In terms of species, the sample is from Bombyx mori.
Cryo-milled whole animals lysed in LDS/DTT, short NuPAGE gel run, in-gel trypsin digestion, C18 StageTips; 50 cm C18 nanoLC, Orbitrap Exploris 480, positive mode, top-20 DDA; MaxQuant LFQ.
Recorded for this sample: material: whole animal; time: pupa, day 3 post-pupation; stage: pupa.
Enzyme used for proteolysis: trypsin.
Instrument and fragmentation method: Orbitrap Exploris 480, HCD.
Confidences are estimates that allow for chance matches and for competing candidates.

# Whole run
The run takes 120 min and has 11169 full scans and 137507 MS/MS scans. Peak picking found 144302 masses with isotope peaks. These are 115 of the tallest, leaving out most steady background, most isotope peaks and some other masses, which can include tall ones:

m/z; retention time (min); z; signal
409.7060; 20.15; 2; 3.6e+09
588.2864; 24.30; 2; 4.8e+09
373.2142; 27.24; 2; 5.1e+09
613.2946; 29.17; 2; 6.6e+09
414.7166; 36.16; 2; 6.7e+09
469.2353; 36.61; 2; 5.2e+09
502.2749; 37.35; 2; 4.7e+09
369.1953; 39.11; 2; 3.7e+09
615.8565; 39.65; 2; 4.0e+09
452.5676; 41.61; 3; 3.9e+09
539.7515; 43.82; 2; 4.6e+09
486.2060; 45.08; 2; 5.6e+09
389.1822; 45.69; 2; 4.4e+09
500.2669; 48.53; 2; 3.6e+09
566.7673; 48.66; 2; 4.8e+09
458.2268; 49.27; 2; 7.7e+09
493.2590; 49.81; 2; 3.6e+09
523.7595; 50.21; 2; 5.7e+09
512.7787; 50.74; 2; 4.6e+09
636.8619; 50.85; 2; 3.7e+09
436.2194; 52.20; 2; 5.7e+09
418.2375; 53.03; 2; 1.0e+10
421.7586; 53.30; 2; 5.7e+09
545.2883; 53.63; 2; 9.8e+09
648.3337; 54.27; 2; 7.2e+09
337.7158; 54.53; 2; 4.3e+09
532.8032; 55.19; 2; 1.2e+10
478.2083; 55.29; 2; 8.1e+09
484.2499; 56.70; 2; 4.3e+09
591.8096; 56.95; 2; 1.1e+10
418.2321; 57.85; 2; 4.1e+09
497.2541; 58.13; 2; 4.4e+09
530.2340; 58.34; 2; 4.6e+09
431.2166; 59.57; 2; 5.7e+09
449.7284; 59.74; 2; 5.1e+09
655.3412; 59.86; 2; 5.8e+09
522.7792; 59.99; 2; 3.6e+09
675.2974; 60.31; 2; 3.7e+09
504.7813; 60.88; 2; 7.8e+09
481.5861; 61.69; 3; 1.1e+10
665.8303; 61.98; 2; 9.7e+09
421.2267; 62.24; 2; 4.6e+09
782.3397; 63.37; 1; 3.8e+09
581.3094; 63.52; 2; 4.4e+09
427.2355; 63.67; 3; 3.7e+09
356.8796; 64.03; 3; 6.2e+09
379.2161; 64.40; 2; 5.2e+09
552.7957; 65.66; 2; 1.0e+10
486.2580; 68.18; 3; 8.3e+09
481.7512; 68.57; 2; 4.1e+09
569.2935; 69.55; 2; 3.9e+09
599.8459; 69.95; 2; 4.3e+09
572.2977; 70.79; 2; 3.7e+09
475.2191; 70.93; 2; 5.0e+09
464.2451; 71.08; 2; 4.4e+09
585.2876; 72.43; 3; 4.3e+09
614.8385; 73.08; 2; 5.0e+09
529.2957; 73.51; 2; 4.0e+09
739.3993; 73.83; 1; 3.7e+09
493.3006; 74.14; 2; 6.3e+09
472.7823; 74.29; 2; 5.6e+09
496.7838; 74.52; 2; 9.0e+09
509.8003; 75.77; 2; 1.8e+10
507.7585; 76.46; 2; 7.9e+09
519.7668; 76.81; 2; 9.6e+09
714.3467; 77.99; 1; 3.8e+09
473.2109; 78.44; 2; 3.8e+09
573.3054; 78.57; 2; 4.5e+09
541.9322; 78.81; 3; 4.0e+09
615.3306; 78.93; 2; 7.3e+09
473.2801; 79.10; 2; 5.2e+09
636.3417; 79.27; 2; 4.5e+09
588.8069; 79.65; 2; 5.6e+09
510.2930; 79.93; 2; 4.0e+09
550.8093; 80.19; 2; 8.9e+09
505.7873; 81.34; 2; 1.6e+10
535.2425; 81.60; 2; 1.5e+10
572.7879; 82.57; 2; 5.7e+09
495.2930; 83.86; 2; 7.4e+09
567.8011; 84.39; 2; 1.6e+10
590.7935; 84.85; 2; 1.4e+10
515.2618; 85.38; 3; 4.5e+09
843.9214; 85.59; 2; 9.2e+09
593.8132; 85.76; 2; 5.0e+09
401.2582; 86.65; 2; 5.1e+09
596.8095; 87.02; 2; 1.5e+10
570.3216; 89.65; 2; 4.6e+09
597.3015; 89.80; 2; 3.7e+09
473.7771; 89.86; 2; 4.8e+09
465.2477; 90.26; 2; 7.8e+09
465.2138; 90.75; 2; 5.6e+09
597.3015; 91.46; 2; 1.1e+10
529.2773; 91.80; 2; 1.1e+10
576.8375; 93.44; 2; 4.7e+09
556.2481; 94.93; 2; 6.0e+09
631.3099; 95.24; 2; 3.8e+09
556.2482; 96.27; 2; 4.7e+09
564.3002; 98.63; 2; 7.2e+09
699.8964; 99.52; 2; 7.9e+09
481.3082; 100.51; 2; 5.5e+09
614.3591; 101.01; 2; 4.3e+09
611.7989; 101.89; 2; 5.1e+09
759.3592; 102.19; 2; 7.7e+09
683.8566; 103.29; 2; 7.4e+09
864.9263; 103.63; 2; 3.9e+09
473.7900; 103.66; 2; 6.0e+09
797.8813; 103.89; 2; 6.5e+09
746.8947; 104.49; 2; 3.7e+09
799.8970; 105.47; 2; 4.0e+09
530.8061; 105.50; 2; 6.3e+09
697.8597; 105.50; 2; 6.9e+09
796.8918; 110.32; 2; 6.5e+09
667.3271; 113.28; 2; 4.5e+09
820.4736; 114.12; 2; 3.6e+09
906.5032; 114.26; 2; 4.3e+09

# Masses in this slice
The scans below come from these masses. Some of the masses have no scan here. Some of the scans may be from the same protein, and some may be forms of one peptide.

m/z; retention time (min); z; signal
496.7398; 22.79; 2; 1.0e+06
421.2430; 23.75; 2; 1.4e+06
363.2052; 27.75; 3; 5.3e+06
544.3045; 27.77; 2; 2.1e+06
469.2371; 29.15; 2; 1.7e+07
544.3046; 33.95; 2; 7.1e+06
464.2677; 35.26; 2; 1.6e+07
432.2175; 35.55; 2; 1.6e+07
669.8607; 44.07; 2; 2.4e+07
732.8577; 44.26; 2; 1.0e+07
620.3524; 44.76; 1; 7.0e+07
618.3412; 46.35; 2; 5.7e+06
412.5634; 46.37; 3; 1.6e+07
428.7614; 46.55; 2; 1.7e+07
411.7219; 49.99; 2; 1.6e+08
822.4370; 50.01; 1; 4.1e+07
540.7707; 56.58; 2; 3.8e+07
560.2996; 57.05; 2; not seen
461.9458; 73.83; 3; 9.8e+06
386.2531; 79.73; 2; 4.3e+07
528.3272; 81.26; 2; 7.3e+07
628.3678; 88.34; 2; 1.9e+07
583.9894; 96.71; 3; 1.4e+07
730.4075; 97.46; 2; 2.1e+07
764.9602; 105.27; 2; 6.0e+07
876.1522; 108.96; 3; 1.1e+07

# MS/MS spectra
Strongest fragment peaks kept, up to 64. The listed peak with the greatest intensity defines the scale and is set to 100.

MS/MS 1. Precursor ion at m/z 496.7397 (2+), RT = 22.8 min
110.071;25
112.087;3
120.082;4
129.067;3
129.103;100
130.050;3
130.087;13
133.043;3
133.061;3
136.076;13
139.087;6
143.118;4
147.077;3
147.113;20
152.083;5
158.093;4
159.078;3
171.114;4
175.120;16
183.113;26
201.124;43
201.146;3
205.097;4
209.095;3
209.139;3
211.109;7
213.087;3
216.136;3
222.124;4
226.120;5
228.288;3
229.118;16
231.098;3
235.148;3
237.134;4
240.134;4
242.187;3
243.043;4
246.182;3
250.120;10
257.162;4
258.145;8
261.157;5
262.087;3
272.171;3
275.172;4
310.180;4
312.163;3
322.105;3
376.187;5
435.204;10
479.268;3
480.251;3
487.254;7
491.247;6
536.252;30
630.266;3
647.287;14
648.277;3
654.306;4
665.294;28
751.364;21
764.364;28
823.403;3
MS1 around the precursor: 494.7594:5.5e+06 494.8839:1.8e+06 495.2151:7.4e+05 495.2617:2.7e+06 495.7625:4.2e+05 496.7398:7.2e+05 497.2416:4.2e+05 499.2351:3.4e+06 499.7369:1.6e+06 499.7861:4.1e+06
Best match: EVVETC(+57.02)QK
Match probability: 99%
Protein: Microtubule-actin cross-linking factor 1 (A0A8R2M5C6)
Matched peaks: y1-H2O = 129.103 | y1-NH3 = 130.087 | imm. C(cam) = 133.043 | y1 = 147.113 | a2 = 201.124 | b2-H2O = 211.109 | b2 = 229.118 | y2-H2O = 257.162 | y2-NH3 = 258.145 | y2 = 275.172 | b3-H2O = 310.180 | y3 = 435.204 | y4 = 536.252 | y5-H2O = 647.287 | y5 = 665.294 | y6 = 764.364

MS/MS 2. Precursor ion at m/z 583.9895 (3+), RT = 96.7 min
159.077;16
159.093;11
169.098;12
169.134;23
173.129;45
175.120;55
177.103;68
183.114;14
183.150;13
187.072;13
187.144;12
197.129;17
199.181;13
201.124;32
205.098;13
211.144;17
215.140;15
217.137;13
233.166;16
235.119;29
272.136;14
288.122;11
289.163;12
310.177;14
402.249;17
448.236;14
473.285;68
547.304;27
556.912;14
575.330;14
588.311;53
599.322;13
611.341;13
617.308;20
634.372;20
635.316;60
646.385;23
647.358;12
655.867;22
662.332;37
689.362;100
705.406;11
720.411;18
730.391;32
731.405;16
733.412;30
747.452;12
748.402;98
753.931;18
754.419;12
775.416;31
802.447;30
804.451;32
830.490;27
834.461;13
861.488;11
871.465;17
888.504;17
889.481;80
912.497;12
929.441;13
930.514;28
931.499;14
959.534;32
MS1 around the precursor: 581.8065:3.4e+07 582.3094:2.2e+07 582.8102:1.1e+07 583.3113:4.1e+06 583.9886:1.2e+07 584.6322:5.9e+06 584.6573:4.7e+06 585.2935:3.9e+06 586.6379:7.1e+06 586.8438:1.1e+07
Best match: HPLTGELISLTDAINR
Match probability: 99%
Protein: Microtubule-actin cross-linking factor 1 (A0A8R2M5C6)
Matched peaks: int. TG = 159.077 | int. IS-CO = 173.129 | y1 = 175.120 | int. IS-H2O = 183.114 | int. PL-CO = 183.150 | int. GE = 187.072 | int. LT-CO = 187.144 | int. LT-H2O = 197.129 | int. IS = 201.124 | int. PL = 211.144 | int. LT = 215.140 | b2 = 235.119 | y2-NH3 = 272.136 | int. TGE = 288.122 | y2 = 289.163 | y3 = 402.249 | y4 = 473.285 | y5 = 588.311 | int. PLTGEL = 611.341 | b6-H2O = 617.308 | b6 = 635.316 | y6 = 689.362 | a7 = 720.411 | b7-H2O = 730.391 | b14^2+ = 731.405 | b7 = 748.402 | y7 = 802.447 | b8 = 861.488 | y8-H2O = 871.465 | y8 = 889.481 | b9-H2O = 930.514
Likely interfering peptide: VNIHGIITVASASLVEK/3 at m/z 584.34, with b6 = 634.372 | y7 = 733.412 | b7 = 747.452 | y8 = 804.451

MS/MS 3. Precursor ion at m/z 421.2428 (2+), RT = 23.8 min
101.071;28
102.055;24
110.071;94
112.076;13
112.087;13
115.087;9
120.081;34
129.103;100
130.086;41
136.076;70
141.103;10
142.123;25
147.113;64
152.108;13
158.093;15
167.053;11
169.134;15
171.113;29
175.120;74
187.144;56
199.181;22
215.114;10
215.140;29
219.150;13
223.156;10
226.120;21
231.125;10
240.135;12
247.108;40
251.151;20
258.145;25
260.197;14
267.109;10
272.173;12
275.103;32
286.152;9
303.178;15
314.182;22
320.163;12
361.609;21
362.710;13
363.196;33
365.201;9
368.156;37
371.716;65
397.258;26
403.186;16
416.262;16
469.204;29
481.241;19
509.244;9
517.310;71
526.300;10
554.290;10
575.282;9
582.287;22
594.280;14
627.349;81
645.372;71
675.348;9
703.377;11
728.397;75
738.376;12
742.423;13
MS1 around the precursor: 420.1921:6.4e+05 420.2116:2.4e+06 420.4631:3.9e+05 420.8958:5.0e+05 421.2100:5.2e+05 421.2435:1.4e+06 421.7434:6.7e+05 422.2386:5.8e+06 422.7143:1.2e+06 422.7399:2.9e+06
Best match: LTTEHIK
Match probability: 95%
Protein: Microtubule-actin cross-linking factor 1 (A0A8R2M5C6)
Matched peaks: imm. E = 102.055 | imm. H = 110.071 | y1-H2O = 129.103 | y1-NH3 = 130.086 | y1 = 147.113 | a2 = 187.144 | b2 = 215.140 | y2 = 260.197 | int. TEH = 368.156 | y3 = 397.258 | int. TTEH = 469.204 | int. TEHI = 481.241 | y4 = 526.300 | b5 = 582.287 | y5 = 627.349 | y6 = 728.397

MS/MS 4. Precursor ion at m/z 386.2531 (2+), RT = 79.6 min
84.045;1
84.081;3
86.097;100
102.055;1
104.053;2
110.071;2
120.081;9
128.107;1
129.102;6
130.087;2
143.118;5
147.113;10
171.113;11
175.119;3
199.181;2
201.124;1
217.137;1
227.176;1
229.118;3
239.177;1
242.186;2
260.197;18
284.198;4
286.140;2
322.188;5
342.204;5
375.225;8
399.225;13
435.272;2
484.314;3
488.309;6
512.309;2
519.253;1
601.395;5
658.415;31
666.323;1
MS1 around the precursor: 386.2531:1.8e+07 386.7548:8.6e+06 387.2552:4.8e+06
Best match: IGLIDIK
Match probability: 95%
Protein: Microtubule-actin cross-linking factor 1 (A0A8R2M5C6)
Matched peaks: imm. K-NH3 = 84.081 | imm. L/I = 86.097 | y1-H2O = 129.102 | y1-NH3 = 130.087 | a2 = 143.118 | y1 = 147.113 | b2 = 171.113 | int. LI-CO = 199.181 | int. ID-CO = 201.124 | int. LI = 227.176 | int. ID = 229.118 | y2-H2O = 242.186 | y2 = 260.197 | b3 = 284.198 | int. LID = 342.204 | y3 = 375.225 | int. GLID = 399.225 | a5 = 484.314 | y4 = 488.309 | b5 = 512.309 | y5 = 601.395 | y6 = 658.415

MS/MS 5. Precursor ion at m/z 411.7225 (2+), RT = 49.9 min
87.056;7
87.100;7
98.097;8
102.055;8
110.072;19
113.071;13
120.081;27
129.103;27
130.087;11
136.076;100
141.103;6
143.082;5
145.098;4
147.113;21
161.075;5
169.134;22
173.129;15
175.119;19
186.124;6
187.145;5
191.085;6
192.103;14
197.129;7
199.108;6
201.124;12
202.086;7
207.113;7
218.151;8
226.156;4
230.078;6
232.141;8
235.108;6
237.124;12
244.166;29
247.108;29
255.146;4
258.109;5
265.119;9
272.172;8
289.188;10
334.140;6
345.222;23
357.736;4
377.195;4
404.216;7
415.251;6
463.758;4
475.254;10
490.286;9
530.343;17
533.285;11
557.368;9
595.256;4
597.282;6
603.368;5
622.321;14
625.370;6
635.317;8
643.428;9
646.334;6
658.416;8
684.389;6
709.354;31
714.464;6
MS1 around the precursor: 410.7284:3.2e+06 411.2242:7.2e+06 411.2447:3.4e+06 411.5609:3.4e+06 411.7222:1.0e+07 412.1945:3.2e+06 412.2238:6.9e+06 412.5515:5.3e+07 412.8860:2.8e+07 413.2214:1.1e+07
Best match: ISFADAAK
Match probability: 99%
Protein: Microtubule-actin cross-linking factor 1 (A0A8R2M5C6)
Matched peaks: imm. F = 120.081 | y1-H2O = 129.103 | y1-NH3 = 130.087 | y1 = 147.113 | a2 = 173.129 | b2 = 201.124 | y2 = 218.151 | int. ADA = 258.109 | y3 = 289.188 | int. FAD = 334.140 | y4 = 404.216 | y5 = 475.254 | y6 = 622.321 | y7 = 709.354

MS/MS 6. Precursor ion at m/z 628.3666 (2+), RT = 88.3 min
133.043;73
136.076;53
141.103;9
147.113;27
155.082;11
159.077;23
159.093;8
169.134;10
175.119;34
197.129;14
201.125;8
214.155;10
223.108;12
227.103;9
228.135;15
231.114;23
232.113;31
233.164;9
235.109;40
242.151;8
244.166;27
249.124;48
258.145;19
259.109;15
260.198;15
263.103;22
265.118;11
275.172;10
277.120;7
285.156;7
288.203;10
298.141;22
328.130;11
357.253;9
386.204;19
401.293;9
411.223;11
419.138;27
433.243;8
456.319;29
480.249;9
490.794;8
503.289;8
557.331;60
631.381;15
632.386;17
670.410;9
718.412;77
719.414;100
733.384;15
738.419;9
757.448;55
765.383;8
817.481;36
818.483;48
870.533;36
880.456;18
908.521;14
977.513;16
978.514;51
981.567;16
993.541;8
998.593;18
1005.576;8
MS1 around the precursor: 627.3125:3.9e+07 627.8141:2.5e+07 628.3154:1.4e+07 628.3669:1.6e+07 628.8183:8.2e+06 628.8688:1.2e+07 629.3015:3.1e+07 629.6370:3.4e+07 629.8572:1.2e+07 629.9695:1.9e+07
Best match: TGVQISLPEAIK
Match probability: 99%
Protein: Microtubule-actin cross-linking factor 1 (A0A8R2M5C6)
Matched peaks: y1 = 147.113 | b2 = 159.077 | b3 = 258.145 | y2 = 260.198 | int. GVQ = 285.156 | int. PEA = 298.141 | b4 = 386.204 | int. LPEA = 411.223 | y9-H2O^2+ = 490.794 | y5 = 557.331 | y6 = 670.410 | y7 = 757.448 | y8 = 870.533 | y9-NH3 = 981.567 | y9 = 998.593
Likely interfering peptide: EFC(+57.02)VSTELLR/2 at m/z 627.32, with y1 = 175.119 | b2 = 277.120 | y2 = 288.203 | y5 = 631.381 | y6 = 718.412 | y7 = 817.481 | y8 = 977.513

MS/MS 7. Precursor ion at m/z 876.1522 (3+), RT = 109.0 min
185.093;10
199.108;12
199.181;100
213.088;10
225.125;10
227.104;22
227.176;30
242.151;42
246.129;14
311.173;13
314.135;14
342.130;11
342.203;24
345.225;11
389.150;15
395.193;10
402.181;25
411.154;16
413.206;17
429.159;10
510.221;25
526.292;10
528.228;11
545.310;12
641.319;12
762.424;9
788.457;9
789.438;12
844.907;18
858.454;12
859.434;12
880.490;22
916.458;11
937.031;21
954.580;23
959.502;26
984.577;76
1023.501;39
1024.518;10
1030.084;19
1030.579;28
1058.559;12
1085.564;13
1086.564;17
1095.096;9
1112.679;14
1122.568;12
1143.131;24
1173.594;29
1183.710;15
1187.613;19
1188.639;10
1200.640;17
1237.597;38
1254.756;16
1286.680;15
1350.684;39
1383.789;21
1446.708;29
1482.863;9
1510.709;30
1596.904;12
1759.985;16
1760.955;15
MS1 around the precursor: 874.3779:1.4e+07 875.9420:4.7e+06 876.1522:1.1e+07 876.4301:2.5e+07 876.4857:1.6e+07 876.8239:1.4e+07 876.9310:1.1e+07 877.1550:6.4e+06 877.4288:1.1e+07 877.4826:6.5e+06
Best match: IIDPESVIYNVEAAKPVTLQEAVK
Match probability: 99%
Protein: Microtubule-actin cross-linking factor 1 (A0A8R2M5C6)
Matched peaks: a2 = 199.181 | b2 = 227.176 | int. PES = 314.135 | int. DPE = 342.130 | b3 = 342.203 | int. PESV = 413.206 | int. PESVI = 526.292 | y21^3+ = 762.424 | y7 = 788.457 | y16^2+ = 880.490 | y17^2+ = 937.031 | y9 = 984.577 | y19^2+ = 1030.084 | y19^2+ isotope = 1030.579 | y10 = 1112.679 | y21^2+ = 1143.131 | y11 = 1183.710 | y22^2+ = 1200.640 | y12 = 1254.756 | y13 = 1383.789 | y14 = 1482.863 | y15 = 1596.904 | y16 = 1759.985
Likely interfering peptide: IQC(+57.02)IDVSM(+15.99)MLAEAVR/2 at m/z 876.43, with b2 = 242.151 | y3 = 345.225 | b3 = 402.181 | y5 = 545.310 | y7 = 789.438 | y9 = 1023.501 | y10 = 1122.568 | y11 = 1237.597 | y12 = 1350.684 | y13 = 1510.709

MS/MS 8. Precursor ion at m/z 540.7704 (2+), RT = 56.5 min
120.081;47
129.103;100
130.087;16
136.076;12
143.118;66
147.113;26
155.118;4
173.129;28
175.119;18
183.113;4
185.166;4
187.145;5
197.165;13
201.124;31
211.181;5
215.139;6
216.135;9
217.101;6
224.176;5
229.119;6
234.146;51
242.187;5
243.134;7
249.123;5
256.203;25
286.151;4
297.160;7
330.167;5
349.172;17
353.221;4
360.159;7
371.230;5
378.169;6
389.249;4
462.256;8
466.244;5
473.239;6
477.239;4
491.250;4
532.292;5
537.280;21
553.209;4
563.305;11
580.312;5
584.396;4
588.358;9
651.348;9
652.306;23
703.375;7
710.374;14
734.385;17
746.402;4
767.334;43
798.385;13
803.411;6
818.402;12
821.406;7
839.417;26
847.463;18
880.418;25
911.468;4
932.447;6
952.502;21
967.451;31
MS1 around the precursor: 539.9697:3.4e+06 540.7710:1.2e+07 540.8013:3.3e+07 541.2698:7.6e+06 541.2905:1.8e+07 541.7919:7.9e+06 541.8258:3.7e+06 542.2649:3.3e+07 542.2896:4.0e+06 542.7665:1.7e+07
Best match: LSIDDAYQR
Match probability: 99%
Protein: Microtubule-actin cross-linking factor 1 (A0A8R2M5C6)
Matched peaks: imm. Y = 136.076 | a2 = 173.129 | y1 = 175.119 | b2-H2O = 183.113 | b2 = 201.124 | y2-NH3 = 286.151 | y3 = 466.244 | y4 = 537.280 | y5 = 652.306 | y6 = 767.334 | y7 = 880.418 | y8 = 967.451

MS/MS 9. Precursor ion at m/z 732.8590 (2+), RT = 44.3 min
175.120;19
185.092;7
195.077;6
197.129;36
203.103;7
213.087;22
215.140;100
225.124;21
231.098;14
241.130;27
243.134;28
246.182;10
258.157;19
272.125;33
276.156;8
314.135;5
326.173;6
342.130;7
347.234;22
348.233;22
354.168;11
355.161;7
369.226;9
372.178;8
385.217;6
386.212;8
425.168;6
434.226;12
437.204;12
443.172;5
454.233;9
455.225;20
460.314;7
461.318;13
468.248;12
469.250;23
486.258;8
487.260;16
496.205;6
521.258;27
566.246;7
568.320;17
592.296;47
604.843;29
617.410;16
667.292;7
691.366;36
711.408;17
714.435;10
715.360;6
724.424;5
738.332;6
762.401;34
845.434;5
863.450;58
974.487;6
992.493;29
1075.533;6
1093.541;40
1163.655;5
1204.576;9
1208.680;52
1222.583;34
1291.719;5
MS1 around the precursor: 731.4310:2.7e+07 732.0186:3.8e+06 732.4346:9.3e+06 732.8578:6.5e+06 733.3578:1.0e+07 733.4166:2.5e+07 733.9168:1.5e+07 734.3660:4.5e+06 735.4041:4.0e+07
Best match: EIETETAVASSAEK
Match probability: 99%
Protein: Microtubule-actin cross-linking factor 1 (A0A8R2M5C6)
Matched peaks: int. ET-CO = 203.103 | int. ET-H2O = 213.087 | a2 = 215.140 | b2-H2O = 225.124 | int. ET = 231.098 | b2 = 243.134 | y2 = 276.156 | b3-H2O = 354.168 | b3 = 372.178 | y4 = 434.226 | y5 = 521.258 | y6 = 592.296 | y7 = 691.366 | y8 = 762.401 | y9-H2O = 845.434 | y9 = 863.450 | y10-H2O = 974.487 | y10 = 992.493 | y11-H2O = 1075.533 | y11 = 1093.541 | y12-H2O = 1204.576 | y12 = 1222.583

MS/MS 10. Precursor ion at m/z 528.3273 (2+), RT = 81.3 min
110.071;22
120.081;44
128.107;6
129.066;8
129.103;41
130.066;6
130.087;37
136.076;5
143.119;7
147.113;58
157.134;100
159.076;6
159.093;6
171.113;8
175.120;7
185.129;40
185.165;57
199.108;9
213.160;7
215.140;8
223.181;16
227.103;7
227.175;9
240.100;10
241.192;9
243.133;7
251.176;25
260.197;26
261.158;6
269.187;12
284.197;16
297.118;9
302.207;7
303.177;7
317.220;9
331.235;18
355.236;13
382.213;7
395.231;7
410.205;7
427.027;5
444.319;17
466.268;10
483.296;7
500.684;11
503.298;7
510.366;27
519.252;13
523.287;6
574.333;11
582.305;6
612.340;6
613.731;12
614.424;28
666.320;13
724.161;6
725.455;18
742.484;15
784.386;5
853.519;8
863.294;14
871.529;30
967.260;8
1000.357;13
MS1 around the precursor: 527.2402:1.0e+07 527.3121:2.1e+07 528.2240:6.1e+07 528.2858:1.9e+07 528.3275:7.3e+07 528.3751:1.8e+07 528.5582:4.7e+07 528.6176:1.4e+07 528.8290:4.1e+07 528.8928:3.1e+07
Best match: ALEQGLLAIK
Match probability: 99%
Protein: Microtubule-actin cross-linking factor 1 (A0A8R2M5C6)
Matched peaks: y1-H2O = 129.103 | y1-NH3 = 130.087 | y1 = 147.113 | a2 = 157.134 | b2 = 185.129 | y2 = 260.197 | int. GLL = 284.197 | y3 = 331.235 | int. GLLA = 355.236 | y4 = 444.319 | b6 = 612.340 | y6 = 614.424 | y7-NH3 = 725.455 | y7 = 742.484 | y8-H2O = 853.519 | y8 = 871.529

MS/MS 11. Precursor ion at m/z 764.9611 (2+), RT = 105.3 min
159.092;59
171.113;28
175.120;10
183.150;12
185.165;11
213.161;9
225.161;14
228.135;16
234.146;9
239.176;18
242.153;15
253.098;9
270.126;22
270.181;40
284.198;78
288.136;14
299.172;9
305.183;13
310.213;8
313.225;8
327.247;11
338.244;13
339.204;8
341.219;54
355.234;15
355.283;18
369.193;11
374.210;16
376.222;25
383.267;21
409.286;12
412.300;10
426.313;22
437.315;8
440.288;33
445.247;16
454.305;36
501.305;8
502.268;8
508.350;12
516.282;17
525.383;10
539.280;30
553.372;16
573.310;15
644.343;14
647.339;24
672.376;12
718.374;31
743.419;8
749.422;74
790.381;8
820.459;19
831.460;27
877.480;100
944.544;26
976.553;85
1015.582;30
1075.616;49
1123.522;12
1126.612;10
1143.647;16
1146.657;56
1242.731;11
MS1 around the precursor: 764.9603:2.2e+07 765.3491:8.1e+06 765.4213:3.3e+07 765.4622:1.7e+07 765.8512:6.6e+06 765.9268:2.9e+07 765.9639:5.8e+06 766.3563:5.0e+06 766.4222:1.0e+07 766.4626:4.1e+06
Best match: LGLVAVVGAPIYAASK
Match probability: 99%
Protein: Microtubule-actin cross-linking factor 1 (A0A8R2M5C6)
Matched peaks: b2 = 171.113 | int. LV-CO = 185.165 | int. LV = 213.161 | int. VGA = 228.135 | y2 = 234.146 | int. GLV = 270.181 | b3 = 284.198 | y3 = 305.183 | int. GAPI = 339.204 | int. GLVA = 341.219 | int. PIY = 374.210 | y4 = 376.222 | b4 = 383.267 | int. APIY = 445.247 | b5 = 454.305 | int. PIYAA = 516.282 | y5 = 539.280 | b6 = 553.372 | y7 = 749.422 | y8 = 820.459 | y9 = 877.480 | y10 = 976.553 | y11 = 1075.616 | y12 = 1146.657
Likely interfering peptide: WTVQALLAGSDQIK/2 at m/z 765.42, with b2 = 288.136 | y6 = 647.339 | y7 = 718.374 | y8 = 831.460 | y9 = 944.544 | y10 = 1015.582 | y11 = 1143.647

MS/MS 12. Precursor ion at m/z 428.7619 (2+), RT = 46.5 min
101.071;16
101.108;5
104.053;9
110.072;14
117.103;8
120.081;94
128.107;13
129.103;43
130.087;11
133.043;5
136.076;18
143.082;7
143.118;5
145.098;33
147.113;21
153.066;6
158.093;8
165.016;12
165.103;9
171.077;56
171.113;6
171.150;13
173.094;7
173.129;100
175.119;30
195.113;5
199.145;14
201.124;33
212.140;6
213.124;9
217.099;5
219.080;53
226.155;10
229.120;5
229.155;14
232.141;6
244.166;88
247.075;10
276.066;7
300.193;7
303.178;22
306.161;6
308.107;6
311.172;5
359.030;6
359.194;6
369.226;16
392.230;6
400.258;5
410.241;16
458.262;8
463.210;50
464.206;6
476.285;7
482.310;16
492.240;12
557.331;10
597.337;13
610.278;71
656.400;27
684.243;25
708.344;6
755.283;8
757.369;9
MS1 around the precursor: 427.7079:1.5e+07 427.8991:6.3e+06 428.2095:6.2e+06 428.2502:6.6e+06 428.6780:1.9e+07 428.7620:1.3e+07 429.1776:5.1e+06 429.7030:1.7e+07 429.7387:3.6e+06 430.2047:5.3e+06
Best match: TVVVVDPK
Match probability: 99%
Protein: Microtubule-actin cross-linking factor 1 (A0A8R2M5C6)
Matched peaks: imm. K = 101.108 | y1-H2O = 129.103 | y1-NH3 = 130.087 | y1 = 147.113 | a2 = 173.129 | b2 = 201.124 | y2-H2O = 226.155 | y2 = 244.166 | b3 = 300.193 | y3 = 359.194 | y4 = 458.262 | y5 = 557.331 | y6 = 656.400

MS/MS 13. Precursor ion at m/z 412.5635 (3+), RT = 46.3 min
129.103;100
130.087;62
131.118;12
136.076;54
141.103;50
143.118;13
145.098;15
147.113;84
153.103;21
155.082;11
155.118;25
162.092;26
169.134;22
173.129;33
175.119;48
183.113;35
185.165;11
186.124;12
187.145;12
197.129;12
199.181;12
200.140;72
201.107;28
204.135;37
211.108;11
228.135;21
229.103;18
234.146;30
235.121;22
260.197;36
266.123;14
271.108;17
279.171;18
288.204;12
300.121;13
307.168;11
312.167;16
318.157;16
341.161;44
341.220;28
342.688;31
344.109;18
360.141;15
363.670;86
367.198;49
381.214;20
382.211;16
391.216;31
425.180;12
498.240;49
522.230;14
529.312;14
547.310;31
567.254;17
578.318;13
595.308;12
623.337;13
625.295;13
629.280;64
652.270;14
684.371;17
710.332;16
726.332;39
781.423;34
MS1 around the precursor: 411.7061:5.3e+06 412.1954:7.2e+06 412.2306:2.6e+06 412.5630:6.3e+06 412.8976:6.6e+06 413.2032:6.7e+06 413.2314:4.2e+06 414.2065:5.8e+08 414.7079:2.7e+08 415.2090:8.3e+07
Best match: NLINPHTGEIK
Match probability: 99%
Protein: Microtubule-actin cross-linking factor 1 (A0A8R2M5C6)
Matched peaks: y1-H2O = 129.103 | y1-NH3 = 130.087 | y1 = 147.113 | a2 = 200.140 | b2-NH3 = 211.108 | b2 = 228.135 | y2 = 260.197 | b3 = 341.220 | y6^2+ = 342.688 | y7-H2O^2+ = 382.211 | y7^2+ = 391.216 | int. HTGE = 425.180 | int. PHTGE = 522.230 | y5 = 547.310 | y6 = 684.371 | y7 = 781.423

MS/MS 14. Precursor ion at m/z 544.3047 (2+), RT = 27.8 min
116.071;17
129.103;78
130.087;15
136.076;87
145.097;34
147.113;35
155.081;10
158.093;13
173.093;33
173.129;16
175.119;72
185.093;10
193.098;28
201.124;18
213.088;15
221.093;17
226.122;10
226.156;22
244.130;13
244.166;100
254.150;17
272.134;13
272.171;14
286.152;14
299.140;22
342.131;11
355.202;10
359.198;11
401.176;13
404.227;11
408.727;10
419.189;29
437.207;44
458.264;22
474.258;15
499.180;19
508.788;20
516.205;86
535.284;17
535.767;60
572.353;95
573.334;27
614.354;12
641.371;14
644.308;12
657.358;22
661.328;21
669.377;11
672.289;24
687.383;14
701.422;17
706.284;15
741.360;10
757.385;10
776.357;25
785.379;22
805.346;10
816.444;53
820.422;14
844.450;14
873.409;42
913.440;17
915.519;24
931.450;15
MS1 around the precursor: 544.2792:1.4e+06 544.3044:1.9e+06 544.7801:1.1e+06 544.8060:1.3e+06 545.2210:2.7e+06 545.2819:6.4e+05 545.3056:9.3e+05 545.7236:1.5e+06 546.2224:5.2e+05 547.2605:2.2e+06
Best match: ATVDKVTEPK
Match probability: 99%
Protein: Microtubule-actin cross-linking factor 1 (A0A8R2M5C6)
Matched peaks: y1-H2O = 129.103 | y1-NH3 = 130.087 | a2 = 145.097 | y1 = 147.113 | b2-H2O = 155.081 | b2 = 173.093 | y2-H2O = 226.156 | y2 = 244.166 | b3-H2O = 254.150 | y3-H2O = 355.202 | y7^2+ = 408.727 | y8^2+ = 458.264 | y4 = 474.258 | y9^2+ = 508.788 | b6 = 614.354 | y6 = 701.422 | y7 = 816.444 | b8 = 844.450 | y8 = 915.519

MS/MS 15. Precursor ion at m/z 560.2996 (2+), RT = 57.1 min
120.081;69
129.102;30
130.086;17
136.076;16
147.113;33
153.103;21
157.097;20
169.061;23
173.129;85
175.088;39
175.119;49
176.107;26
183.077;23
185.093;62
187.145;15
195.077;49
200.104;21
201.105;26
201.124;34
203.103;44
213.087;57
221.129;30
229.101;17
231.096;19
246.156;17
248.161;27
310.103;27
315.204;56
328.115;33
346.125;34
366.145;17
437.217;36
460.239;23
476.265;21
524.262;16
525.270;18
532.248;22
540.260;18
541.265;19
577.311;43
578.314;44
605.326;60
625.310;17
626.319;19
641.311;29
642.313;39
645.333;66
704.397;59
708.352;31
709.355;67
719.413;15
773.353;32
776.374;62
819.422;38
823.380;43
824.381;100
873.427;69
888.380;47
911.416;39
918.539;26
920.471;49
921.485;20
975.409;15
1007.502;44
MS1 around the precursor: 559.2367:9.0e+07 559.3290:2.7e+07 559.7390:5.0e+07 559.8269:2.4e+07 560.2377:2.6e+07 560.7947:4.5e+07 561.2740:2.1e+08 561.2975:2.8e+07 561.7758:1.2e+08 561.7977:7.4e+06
Best match: QGVFINPDTK selected as M+1
Match probability: 45%
Protein: Microtubule-actin cross-linking factor 1 (A0A8R2M5C6), if the peptide is right
Matched peaks: imm. F = 120.081 | y1-H2O = 129.102 | y1-NH3 = 130.086 | y1 = 147.113 | b2-NH3 = 169.061 | y2 = 248.161 | y4 = 460.239 | b6-NH3 = 642.313

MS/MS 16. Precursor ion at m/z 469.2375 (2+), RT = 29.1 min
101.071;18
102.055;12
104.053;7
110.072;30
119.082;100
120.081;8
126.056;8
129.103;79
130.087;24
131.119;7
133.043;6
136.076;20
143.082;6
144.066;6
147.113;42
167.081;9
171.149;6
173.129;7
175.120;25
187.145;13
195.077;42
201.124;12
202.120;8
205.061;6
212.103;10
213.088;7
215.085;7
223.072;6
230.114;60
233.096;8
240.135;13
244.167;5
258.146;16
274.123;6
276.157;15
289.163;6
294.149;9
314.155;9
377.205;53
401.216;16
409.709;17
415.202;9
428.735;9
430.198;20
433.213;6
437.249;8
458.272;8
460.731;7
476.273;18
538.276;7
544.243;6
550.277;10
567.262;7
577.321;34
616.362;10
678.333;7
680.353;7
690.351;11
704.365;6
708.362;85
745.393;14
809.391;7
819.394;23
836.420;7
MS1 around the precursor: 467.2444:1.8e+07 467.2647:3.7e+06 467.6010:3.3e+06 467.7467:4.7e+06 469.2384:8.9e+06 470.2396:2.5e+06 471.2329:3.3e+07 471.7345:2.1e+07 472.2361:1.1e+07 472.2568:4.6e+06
Best match: TQMTVTEK
Match probability: 99%
Protein: Microtubule-actin cross-linking factor 1 (A0A8R2M5C6)
Matched peaks: imm. Q = 101.071 | imm. E = 102.055 | imm. M = 104.053 | y1-H2O = 129.103 | y1-NH3 = 130.087 | y1 = 147.113 | int. TV-CO = 173.129 | int. TV = 201.124 | a2 = 202.120 | b2-H2O = 212.103 | b2-NH3 = 213.088 | int. MT-H2O = 215.085 | b2 = 230.114 | int. MT = 233.096 | y2-H2O = 258.146 | y2 = 276.157 | y5^2+ = 289.163 | y3 = 377.205 | y7-H2O^2+ = 409.709 | int. MTVT = 433.213 | y4 = 476.273 | b5-NH3 = 544.243 | y5 = 577.321 | y6-H2O = 690.351 | y6 = 708.362 | y7-NH3 = 819.394 | y7 = 836.420

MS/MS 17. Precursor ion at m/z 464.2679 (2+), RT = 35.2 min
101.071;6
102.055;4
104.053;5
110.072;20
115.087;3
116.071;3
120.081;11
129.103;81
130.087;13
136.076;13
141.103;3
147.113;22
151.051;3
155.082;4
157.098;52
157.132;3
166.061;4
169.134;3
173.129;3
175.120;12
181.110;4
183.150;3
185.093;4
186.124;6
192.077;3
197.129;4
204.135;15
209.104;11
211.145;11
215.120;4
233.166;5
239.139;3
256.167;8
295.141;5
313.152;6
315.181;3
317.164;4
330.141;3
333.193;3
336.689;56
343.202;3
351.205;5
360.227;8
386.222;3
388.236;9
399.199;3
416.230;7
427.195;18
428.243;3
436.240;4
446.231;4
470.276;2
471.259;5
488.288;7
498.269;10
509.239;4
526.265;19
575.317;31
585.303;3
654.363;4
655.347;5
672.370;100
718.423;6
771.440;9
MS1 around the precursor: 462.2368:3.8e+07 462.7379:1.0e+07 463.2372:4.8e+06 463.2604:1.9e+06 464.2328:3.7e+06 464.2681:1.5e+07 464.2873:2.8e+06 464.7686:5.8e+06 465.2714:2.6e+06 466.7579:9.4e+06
Best match: GVVPSQNVK
Match probability: 99%
Protein: Microtubule-actin cross-linking factor 1 (A0A8R2M5C6)
Matched peaks: imm. Q = 101.071 | a2 = 129.103 | y1-NH3 = 130.087 | y1 = 147.113 | b2 = 157.098 | int. VP-CO = 169.134 | int. PS = 185.093 | int. VP = 197.129 | b3 = 256.167 | int. PSQ-H2O = 295.141 | int. PSQ = 313.152 | int. SQN = 330.141 | y6^2+ = 336.689 | y3-NH3 = 343.202 | y3 = 360.227 | y7^2+ = 386.222 | int. PSQN = 427.195 | y4-H2O = 470.276 | y4-NH3 = 471.259 | y4 = 488.288 | int. PSQNV = 526.265 | y5 = 575.317 | y6-H2O = 654.363 | y6-NH3 = 655.347 | y6 = 672.370 | y7 = 771.440

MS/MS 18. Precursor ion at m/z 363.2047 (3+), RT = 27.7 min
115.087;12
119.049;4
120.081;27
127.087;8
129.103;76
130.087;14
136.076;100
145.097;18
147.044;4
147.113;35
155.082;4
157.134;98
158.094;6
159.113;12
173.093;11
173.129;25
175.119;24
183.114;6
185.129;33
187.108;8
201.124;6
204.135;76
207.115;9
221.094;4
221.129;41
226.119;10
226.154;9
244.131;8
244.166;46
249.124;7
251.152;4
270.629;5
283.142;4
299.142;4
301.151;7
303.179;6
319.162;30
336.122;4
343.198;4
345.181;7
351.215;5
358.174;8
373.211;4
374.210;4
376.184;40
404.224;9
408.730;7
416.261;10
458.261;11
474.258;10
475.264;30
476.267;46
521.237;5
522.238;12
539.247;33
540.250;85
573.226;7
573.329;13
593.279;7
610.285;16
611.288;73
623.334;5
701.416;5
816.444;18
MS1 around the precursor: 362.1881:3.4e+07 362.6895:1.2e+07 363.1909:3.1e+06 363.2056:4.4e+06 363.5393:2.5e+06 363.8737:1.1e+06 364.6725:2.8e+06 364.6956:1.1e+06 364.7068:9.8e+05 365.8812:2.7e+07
Same neutral mass as scan 14, in a different charge state and at about the same time. Shared peaks include that scan's b2, y1, y2, y4, y6, y7, y7^2+ and y8^2+.
Best match: ATVDKVTEPK
Match probability: 99%
Protein: Microtubule-actin cross-linking factor 1 (A0A8R2M5C6)
Matched peaks: y1-H2O = 129.103 | y1-NH3 = 130.087 | a2 = 145.097 | y1 = 147.113 | b2-H2O = 155.082 | b2 = 173.093 | y3^2+ = 187.108 | y2-H2O = 226.154 | y2 = 244.166 | y6^2+ = 351.215 | y3 = 373.211 | y7^2+ = 408.730 | y8^2+ = 458.261 | y4 = 474.258 | y5 = 573.329 | y6 = 701.416 | y7 = 816.444

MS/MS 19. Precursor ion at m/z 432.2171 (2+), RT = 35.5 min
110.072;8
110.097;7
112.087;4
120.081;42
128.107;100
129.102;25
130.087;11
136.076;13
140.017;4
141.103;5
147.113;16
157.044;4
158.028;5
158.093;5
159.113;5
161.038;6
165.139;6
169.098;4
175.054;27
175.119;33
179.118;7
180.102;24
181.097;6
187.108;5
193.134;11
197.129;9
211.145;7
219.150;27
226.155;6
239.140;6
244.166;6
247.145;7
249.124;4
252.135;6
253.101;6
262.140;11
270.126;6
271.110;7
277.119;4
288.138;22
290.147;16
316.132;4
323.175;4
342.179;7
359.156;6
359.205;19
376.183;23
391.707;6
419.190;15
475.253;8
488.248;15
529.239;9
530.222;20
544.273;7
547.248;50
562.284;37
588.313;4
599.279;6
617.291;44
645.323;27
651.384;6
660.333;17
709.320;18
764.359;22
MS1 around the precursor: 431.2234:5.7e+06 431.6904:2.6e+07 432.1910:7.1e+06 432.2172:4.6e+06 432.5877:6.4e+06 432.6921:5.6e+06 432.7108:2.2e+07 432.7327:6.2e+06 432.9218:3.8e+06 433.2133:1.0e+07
Best match: VFEEPSR
Match probability: 99%
Protein: Microtubule-actin cross-linking factor 1 (A0A8R2M5C6)
Matched peaks: imm. R-NH3 = 112.087 | imm. F = 120.081 | y1-NH3 = 158.093 | y1 = 175.119 | a2 = 219.150 | b2 = 247.145 | y3-NH3 = 342.179 | y3 = 359.205 | b3 = 376.183 | y4 = 488.248 | y5-H2O = 599.279 | y5 = 617.291 | y6 = 764.359

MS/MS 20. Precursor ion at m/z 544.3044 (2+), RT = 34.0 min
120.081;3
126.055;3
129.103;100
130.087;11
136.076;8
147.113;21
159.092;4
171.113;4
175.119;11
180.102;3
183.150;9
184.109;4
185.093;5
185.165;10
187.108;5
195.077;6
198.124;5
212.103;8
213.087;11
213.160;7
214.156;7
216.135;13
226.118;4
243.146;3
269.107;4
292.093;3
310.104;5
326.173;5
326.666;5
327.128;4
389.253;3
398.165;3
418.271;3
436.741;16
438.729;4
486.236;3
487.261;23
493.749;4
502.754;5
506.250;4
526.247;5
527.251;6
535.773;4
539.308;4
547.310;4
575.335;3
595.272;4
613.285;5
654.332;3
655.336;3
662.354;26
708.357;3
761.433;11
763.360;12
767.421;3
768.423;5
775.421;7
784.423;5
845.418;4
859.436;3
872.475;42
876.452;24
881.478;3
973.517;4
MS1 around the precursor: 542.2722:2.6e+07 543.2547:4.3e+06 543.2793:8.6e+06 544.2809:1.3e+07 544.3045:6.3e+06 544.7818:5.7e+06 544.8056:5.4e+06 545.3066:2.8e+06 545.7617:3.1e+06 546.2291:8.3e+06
Best match: SKPIDEASIK
Match probability: 90%
Protein: Microtubule-actin cross-linking factor 1 (A0A8R2M5C6)
Matched peaks: y1-H2O = 129.103 | y1-NH3 = 130.087 | y1 = 147.113 | b2-H2O = 198.124 | b2 = 216.135 | int. PID = 326.173 | b6-H2O^2+ = 326.666 | y4 = 418.271 | y8^2+ = 436.741 | y5 = 547.310 | int. PIDEAS = 613.285 | y7 = 775.421 | y8 = 872.475
Likely interfering peptide: NPDVSWNKK/2 at m/z 544.28, with b2 = 212.103 | b3 = 327.128 | y3 = 389.253 | y4 = 575.335 | y6 = 761.433 | y8 = 973.517

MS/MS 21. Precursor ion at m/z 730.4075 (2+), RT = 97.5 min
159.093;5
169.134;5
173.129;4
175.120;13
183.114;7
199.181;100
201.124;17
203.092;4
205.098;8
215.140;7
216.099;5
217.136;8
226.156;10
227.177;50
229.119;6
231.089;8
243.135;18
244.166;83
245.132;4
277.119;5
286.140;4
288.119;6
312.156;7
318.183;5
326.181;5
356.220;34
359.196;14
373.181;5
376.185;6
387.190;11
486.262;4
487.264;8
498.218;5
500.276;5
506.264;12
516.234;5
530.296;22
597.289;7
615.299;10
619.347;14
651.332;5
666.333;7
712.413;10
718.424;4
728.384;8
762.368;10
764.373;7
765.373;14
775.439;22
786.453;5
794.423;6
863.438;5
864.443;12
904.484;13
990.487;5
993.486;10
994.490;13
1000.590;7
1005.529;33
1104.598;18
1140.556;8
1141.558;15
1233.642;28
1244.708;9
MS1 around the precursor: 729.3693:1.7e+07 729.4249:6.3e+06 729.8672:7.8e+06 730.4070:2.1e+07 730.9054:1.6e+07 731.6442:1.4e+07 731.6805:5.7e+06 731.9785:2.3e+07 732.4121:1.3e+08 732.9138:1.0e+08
Best match: IIEVTEGVIFDPK
Match probability: 99%
Protein: Microtubule-actin cross-linking factor 1 (A0A8R2M5C6)
Matched peaks: int. VT-CO = 173.129 | int. VT-H2O = 183.114 | a2 = 199.181 | int. VT = 201.124 | int. IE-CO = 215.140 | y2-H2O = 226.156 | b2 = 227.177 | int. EV = 229.119 | int. IE = 243.135 | y2 = 244.166 | int. EGV = 286.140 | int. TEG = 288.119 | b3 = 356.220 | y3 = 359.196 | int. IFD = 376.185 | int. VTEG = 387.190 | y4 = 506.264 | y5 = 619.347 | y6 = 718.424 | y7 = 775.439 | y8 = 904.484 | y9 = 1005.529 | y10 = 1104.598 | y11 = 1233.642
Likely interfering peptide: FGLFEVNYGSPAR/2 at m/z 728.87, with y1 = 175.120 | b2 = 205.098 | b3 = 318.183 | y5 = 487.264 | y7 = 764.373 | y8 = 863.438

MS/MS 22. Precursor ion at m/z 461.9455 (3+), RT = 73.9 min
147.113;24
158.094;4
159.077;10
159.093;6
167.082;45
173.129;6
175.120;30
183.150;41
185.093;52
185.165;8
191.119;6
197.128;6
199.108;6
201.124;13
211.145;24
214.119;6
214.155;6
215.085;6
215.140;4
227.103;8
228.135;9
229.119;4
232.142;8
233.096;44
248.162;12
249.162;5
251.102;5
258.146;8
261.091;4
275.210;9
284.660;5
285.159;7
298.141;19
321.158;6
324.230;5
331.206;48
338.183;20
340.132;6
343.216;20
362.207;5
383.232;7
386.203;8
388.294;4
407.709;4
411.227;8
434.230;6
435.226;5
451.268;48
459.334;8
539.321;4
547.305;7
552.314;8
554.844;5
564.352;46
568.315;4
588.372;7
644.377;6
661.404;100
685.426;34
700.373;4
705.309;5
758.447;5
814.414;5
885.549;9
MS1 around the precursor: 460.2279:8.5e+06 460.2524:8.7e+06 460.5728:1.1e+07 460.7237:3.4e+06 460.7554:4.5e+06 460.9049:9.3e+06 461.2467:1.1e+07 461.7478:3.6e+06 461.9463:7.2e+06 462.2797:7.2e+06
Relative to scan 6, this peptide measures about 128.10 Da heavier. The peaks in common include that scan's b2, b3, b4 and y1. Moved by the same mass: that scan's y2 to 388.294 (y3 here), y5 to 685.426 (y6 here), y7 to 885.549 (y8 here).
Best match: TGVQISLPEAIKK
Match probability: 99%
Protein: Microtubule-actin cross-linking factor 1 (A0A8R2M5C6)
Matched peaks: y1 = 147.113 | b2 = 159.077 | b3 = 258.146 | y2 = 275.210 | y6^2+ = 343.216 | b4 = 386.203 | y3 = 388.294 | y4 = 459.334 | y10-H2O^2+ = 554.844 | b6-H2O = 568.315 | y5 = 588.372 | y6 = 685.426 | y8 = 885.549

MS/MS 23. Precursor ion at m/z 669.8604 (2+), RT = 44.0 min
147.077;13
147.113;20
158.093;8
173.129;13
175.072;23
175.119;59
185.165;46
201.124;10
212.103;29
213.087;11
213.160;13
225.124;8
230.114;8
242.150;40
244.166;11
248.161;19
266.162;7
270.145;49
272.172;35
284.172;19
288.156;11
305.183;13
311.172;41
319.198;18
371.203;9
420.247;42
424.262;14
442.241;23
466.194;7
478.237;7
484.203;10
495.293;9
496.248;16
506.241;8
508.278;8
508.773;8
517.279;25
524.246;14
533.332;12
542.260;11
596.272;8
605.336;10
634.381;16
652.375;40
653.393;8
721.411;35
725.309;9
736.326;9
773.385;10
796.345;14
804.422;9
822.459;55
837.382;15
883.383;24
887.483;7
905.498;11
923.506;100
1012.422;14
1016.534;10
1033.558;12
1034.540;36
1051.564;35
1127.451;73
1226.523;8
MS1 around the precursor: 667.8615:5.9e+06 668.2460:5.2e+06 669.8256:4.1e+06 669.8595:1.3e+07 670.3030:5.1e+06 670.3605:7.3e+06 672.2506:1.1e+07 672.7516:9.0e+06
Best match: SSLQTTSTITATK
Match probability: 99%
Protein: Microtubule-actin cross-linking factor 1 (A0A8R2M5C6)
Matched peaks: a2 = 147.077 | y1 = 147.113 | int. SL-CO = 173.129 | b2 = 175.072 | int. SL = 201.124 | int. QT-H2O = 212.103 | int. QT = 230.114 | int. LQ = 242.150 | y2 = 248.161 | b3-H2O = 270.145 | b3 = 288.156 | y3 = 319.198 | y4 = 420.247 | y10-H2O^2+ = 517.279 | y5 = 533.332 | y6 = 634.381 | y7 = 721.411 | y8 = 822.459 | y9-H2O = 905.498 | y9 = 923.506 | y10-H2O = 1033.558 | y10-NH3 = 1034.540 | y10 = 1051.564
Likely interfering peptide: LVDESAEEYER/2 at m/z 670.30, with y1 = 175.119 | b2 = 213.160 | y4 = 596.272 | y5 = 725.309 | y6 = 796.345 | y7 = 883.383 | y8 = 1012.422 | y9 = 1127.451 | y10 = 1226.523

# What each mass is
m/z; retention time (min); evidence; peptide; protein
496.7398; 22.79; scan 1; EVVETC(+57.02)QK; Microtubule-actin cross-linking factor 1 (A0A8R2M5C6)
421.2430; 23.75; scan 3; LTTEHIK; Microtubule-actin cross-linking factor 1 (A0A8R2M5C6)
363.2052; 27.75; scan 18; ATVDKVTEPK; Microtubule-actin cross-linking factor 1 (A0A8R2M5C6)
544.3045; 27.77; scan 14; ATVDKVTEPK; Microtubule-actin cross-linking factor 1 (A0A8R2M5C6)
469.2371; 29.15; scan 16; TQMTVTEK; Microtubule-actin cross-linking factor 1 (A0A8R2M5C6)
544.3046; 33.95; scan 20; SKPIDEASIK; Microtubule-actin cross-linking factor 1 (A0A8R2M5C6)
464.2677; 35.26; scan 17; GVVPSQNVK; Microtubule-actin cross-linking factor 1 (A0A8R2M5C6)
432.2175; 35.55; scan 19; VFEEPSR; Microtubule-actin cross-linking factor 1 (A0A8R2M5C6)
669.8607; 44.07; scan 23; SSLQTTSTITATK; Microtubule-actin cross-linking factor 1 (A0A8R2M5C6)
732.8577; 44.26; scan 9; EIETETAVASSAEK; Microtubule-actin cross-linking factor 1 (A0A8R2M5C6)
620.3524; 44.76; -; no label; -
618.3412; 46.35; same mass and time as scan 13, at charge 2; NLINPHTGEIK; Microtubule-actin cross-linking factor 1 (A0A8R2M5C6)
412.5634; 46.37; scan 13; NLINPHTGEIK; Microtubule-actin cross-linking factor 1 (A0A8R2M5C6)
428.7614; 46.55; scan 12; TVVVVDPK; Microtubule-actin cross-linking factor 1 (A0A8R2M5C6)
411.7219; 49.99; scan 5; ISFADAAK; Microtubule-actin cross-linking factor 1 (A0A8R2M5C6)
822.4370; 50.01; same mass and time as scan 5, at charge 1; ISFADAAK; Microtubule-actin cross-linking factor 1 (A0A8R2M5C6)
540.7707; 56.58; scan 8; LSIDDAYQR; Microtubule-actin cross-linking factor 1 (A0A8R2M5C6)
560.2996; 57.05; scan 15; QGVFINPDTK selected as M+1 (only a guess); Microtubule-actin cross-linking factor 1 (A0A8R2M5C6), if the peptide is right
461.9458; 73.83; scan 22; TGVQISLPEAIKK; Microtubule-actin cross-linking factor 1 (A0A8R2M5C6)
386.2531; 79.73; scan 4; IGLIDIK; Microtubule-actin cross-linking factor 1 (A0A8R2M5C6)
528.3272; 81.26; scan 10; ALEQGLLAIK; Microtubule-actin cross-linking factor 1 (A0A8R2M5C6)
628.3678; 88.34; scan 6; TGVQISLPEAIK; Microtubule-actin cross-linking factor 1 (A0A8R2M5C6)
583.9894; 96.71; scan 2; HPLTGELISLTDAINR; Microtubule-actin cross-linking factor 1 (A0A8R2M5C6)
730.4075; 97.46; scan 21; IIEVTEGVIFDPK; Microtubule-actin cross-linking factor 1 (A0A8R2M5C6)
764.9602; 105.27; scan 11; LGLVAVVGAPIYAASK; Microtubule-actin cross-linking factor 1 (A0A8R2M5C6)
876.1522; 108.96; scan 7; IIDPESVIYNVEAAKPVTLQEAVK; Microtubule-actin cross-linking factor 1 (A0A8R2M5C6)

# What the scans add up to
- Scans 1, 2, 3, 4, 5, 6, 7, 8, 9, 10, 11, 12, 13, 14, 16, 17, 18, 19, 20, 21, 22 and 23: 21 peptides of Microtubule-actin cross-linking factor 1 (A0A8R2M5C6). These scans cover residues 2889-2915, 2962-2971, 3148-3178, 3234-3240, 3247-3256, 3309-3322, 3374-3381, 3393-3407, 3467-3479, 3550-3559, 3575-3587, 3609-3617, 3623-3635, 3653-3676, 3737-3744 and 3749-3757 of its 9504 residues. Scan 15 may belong here too.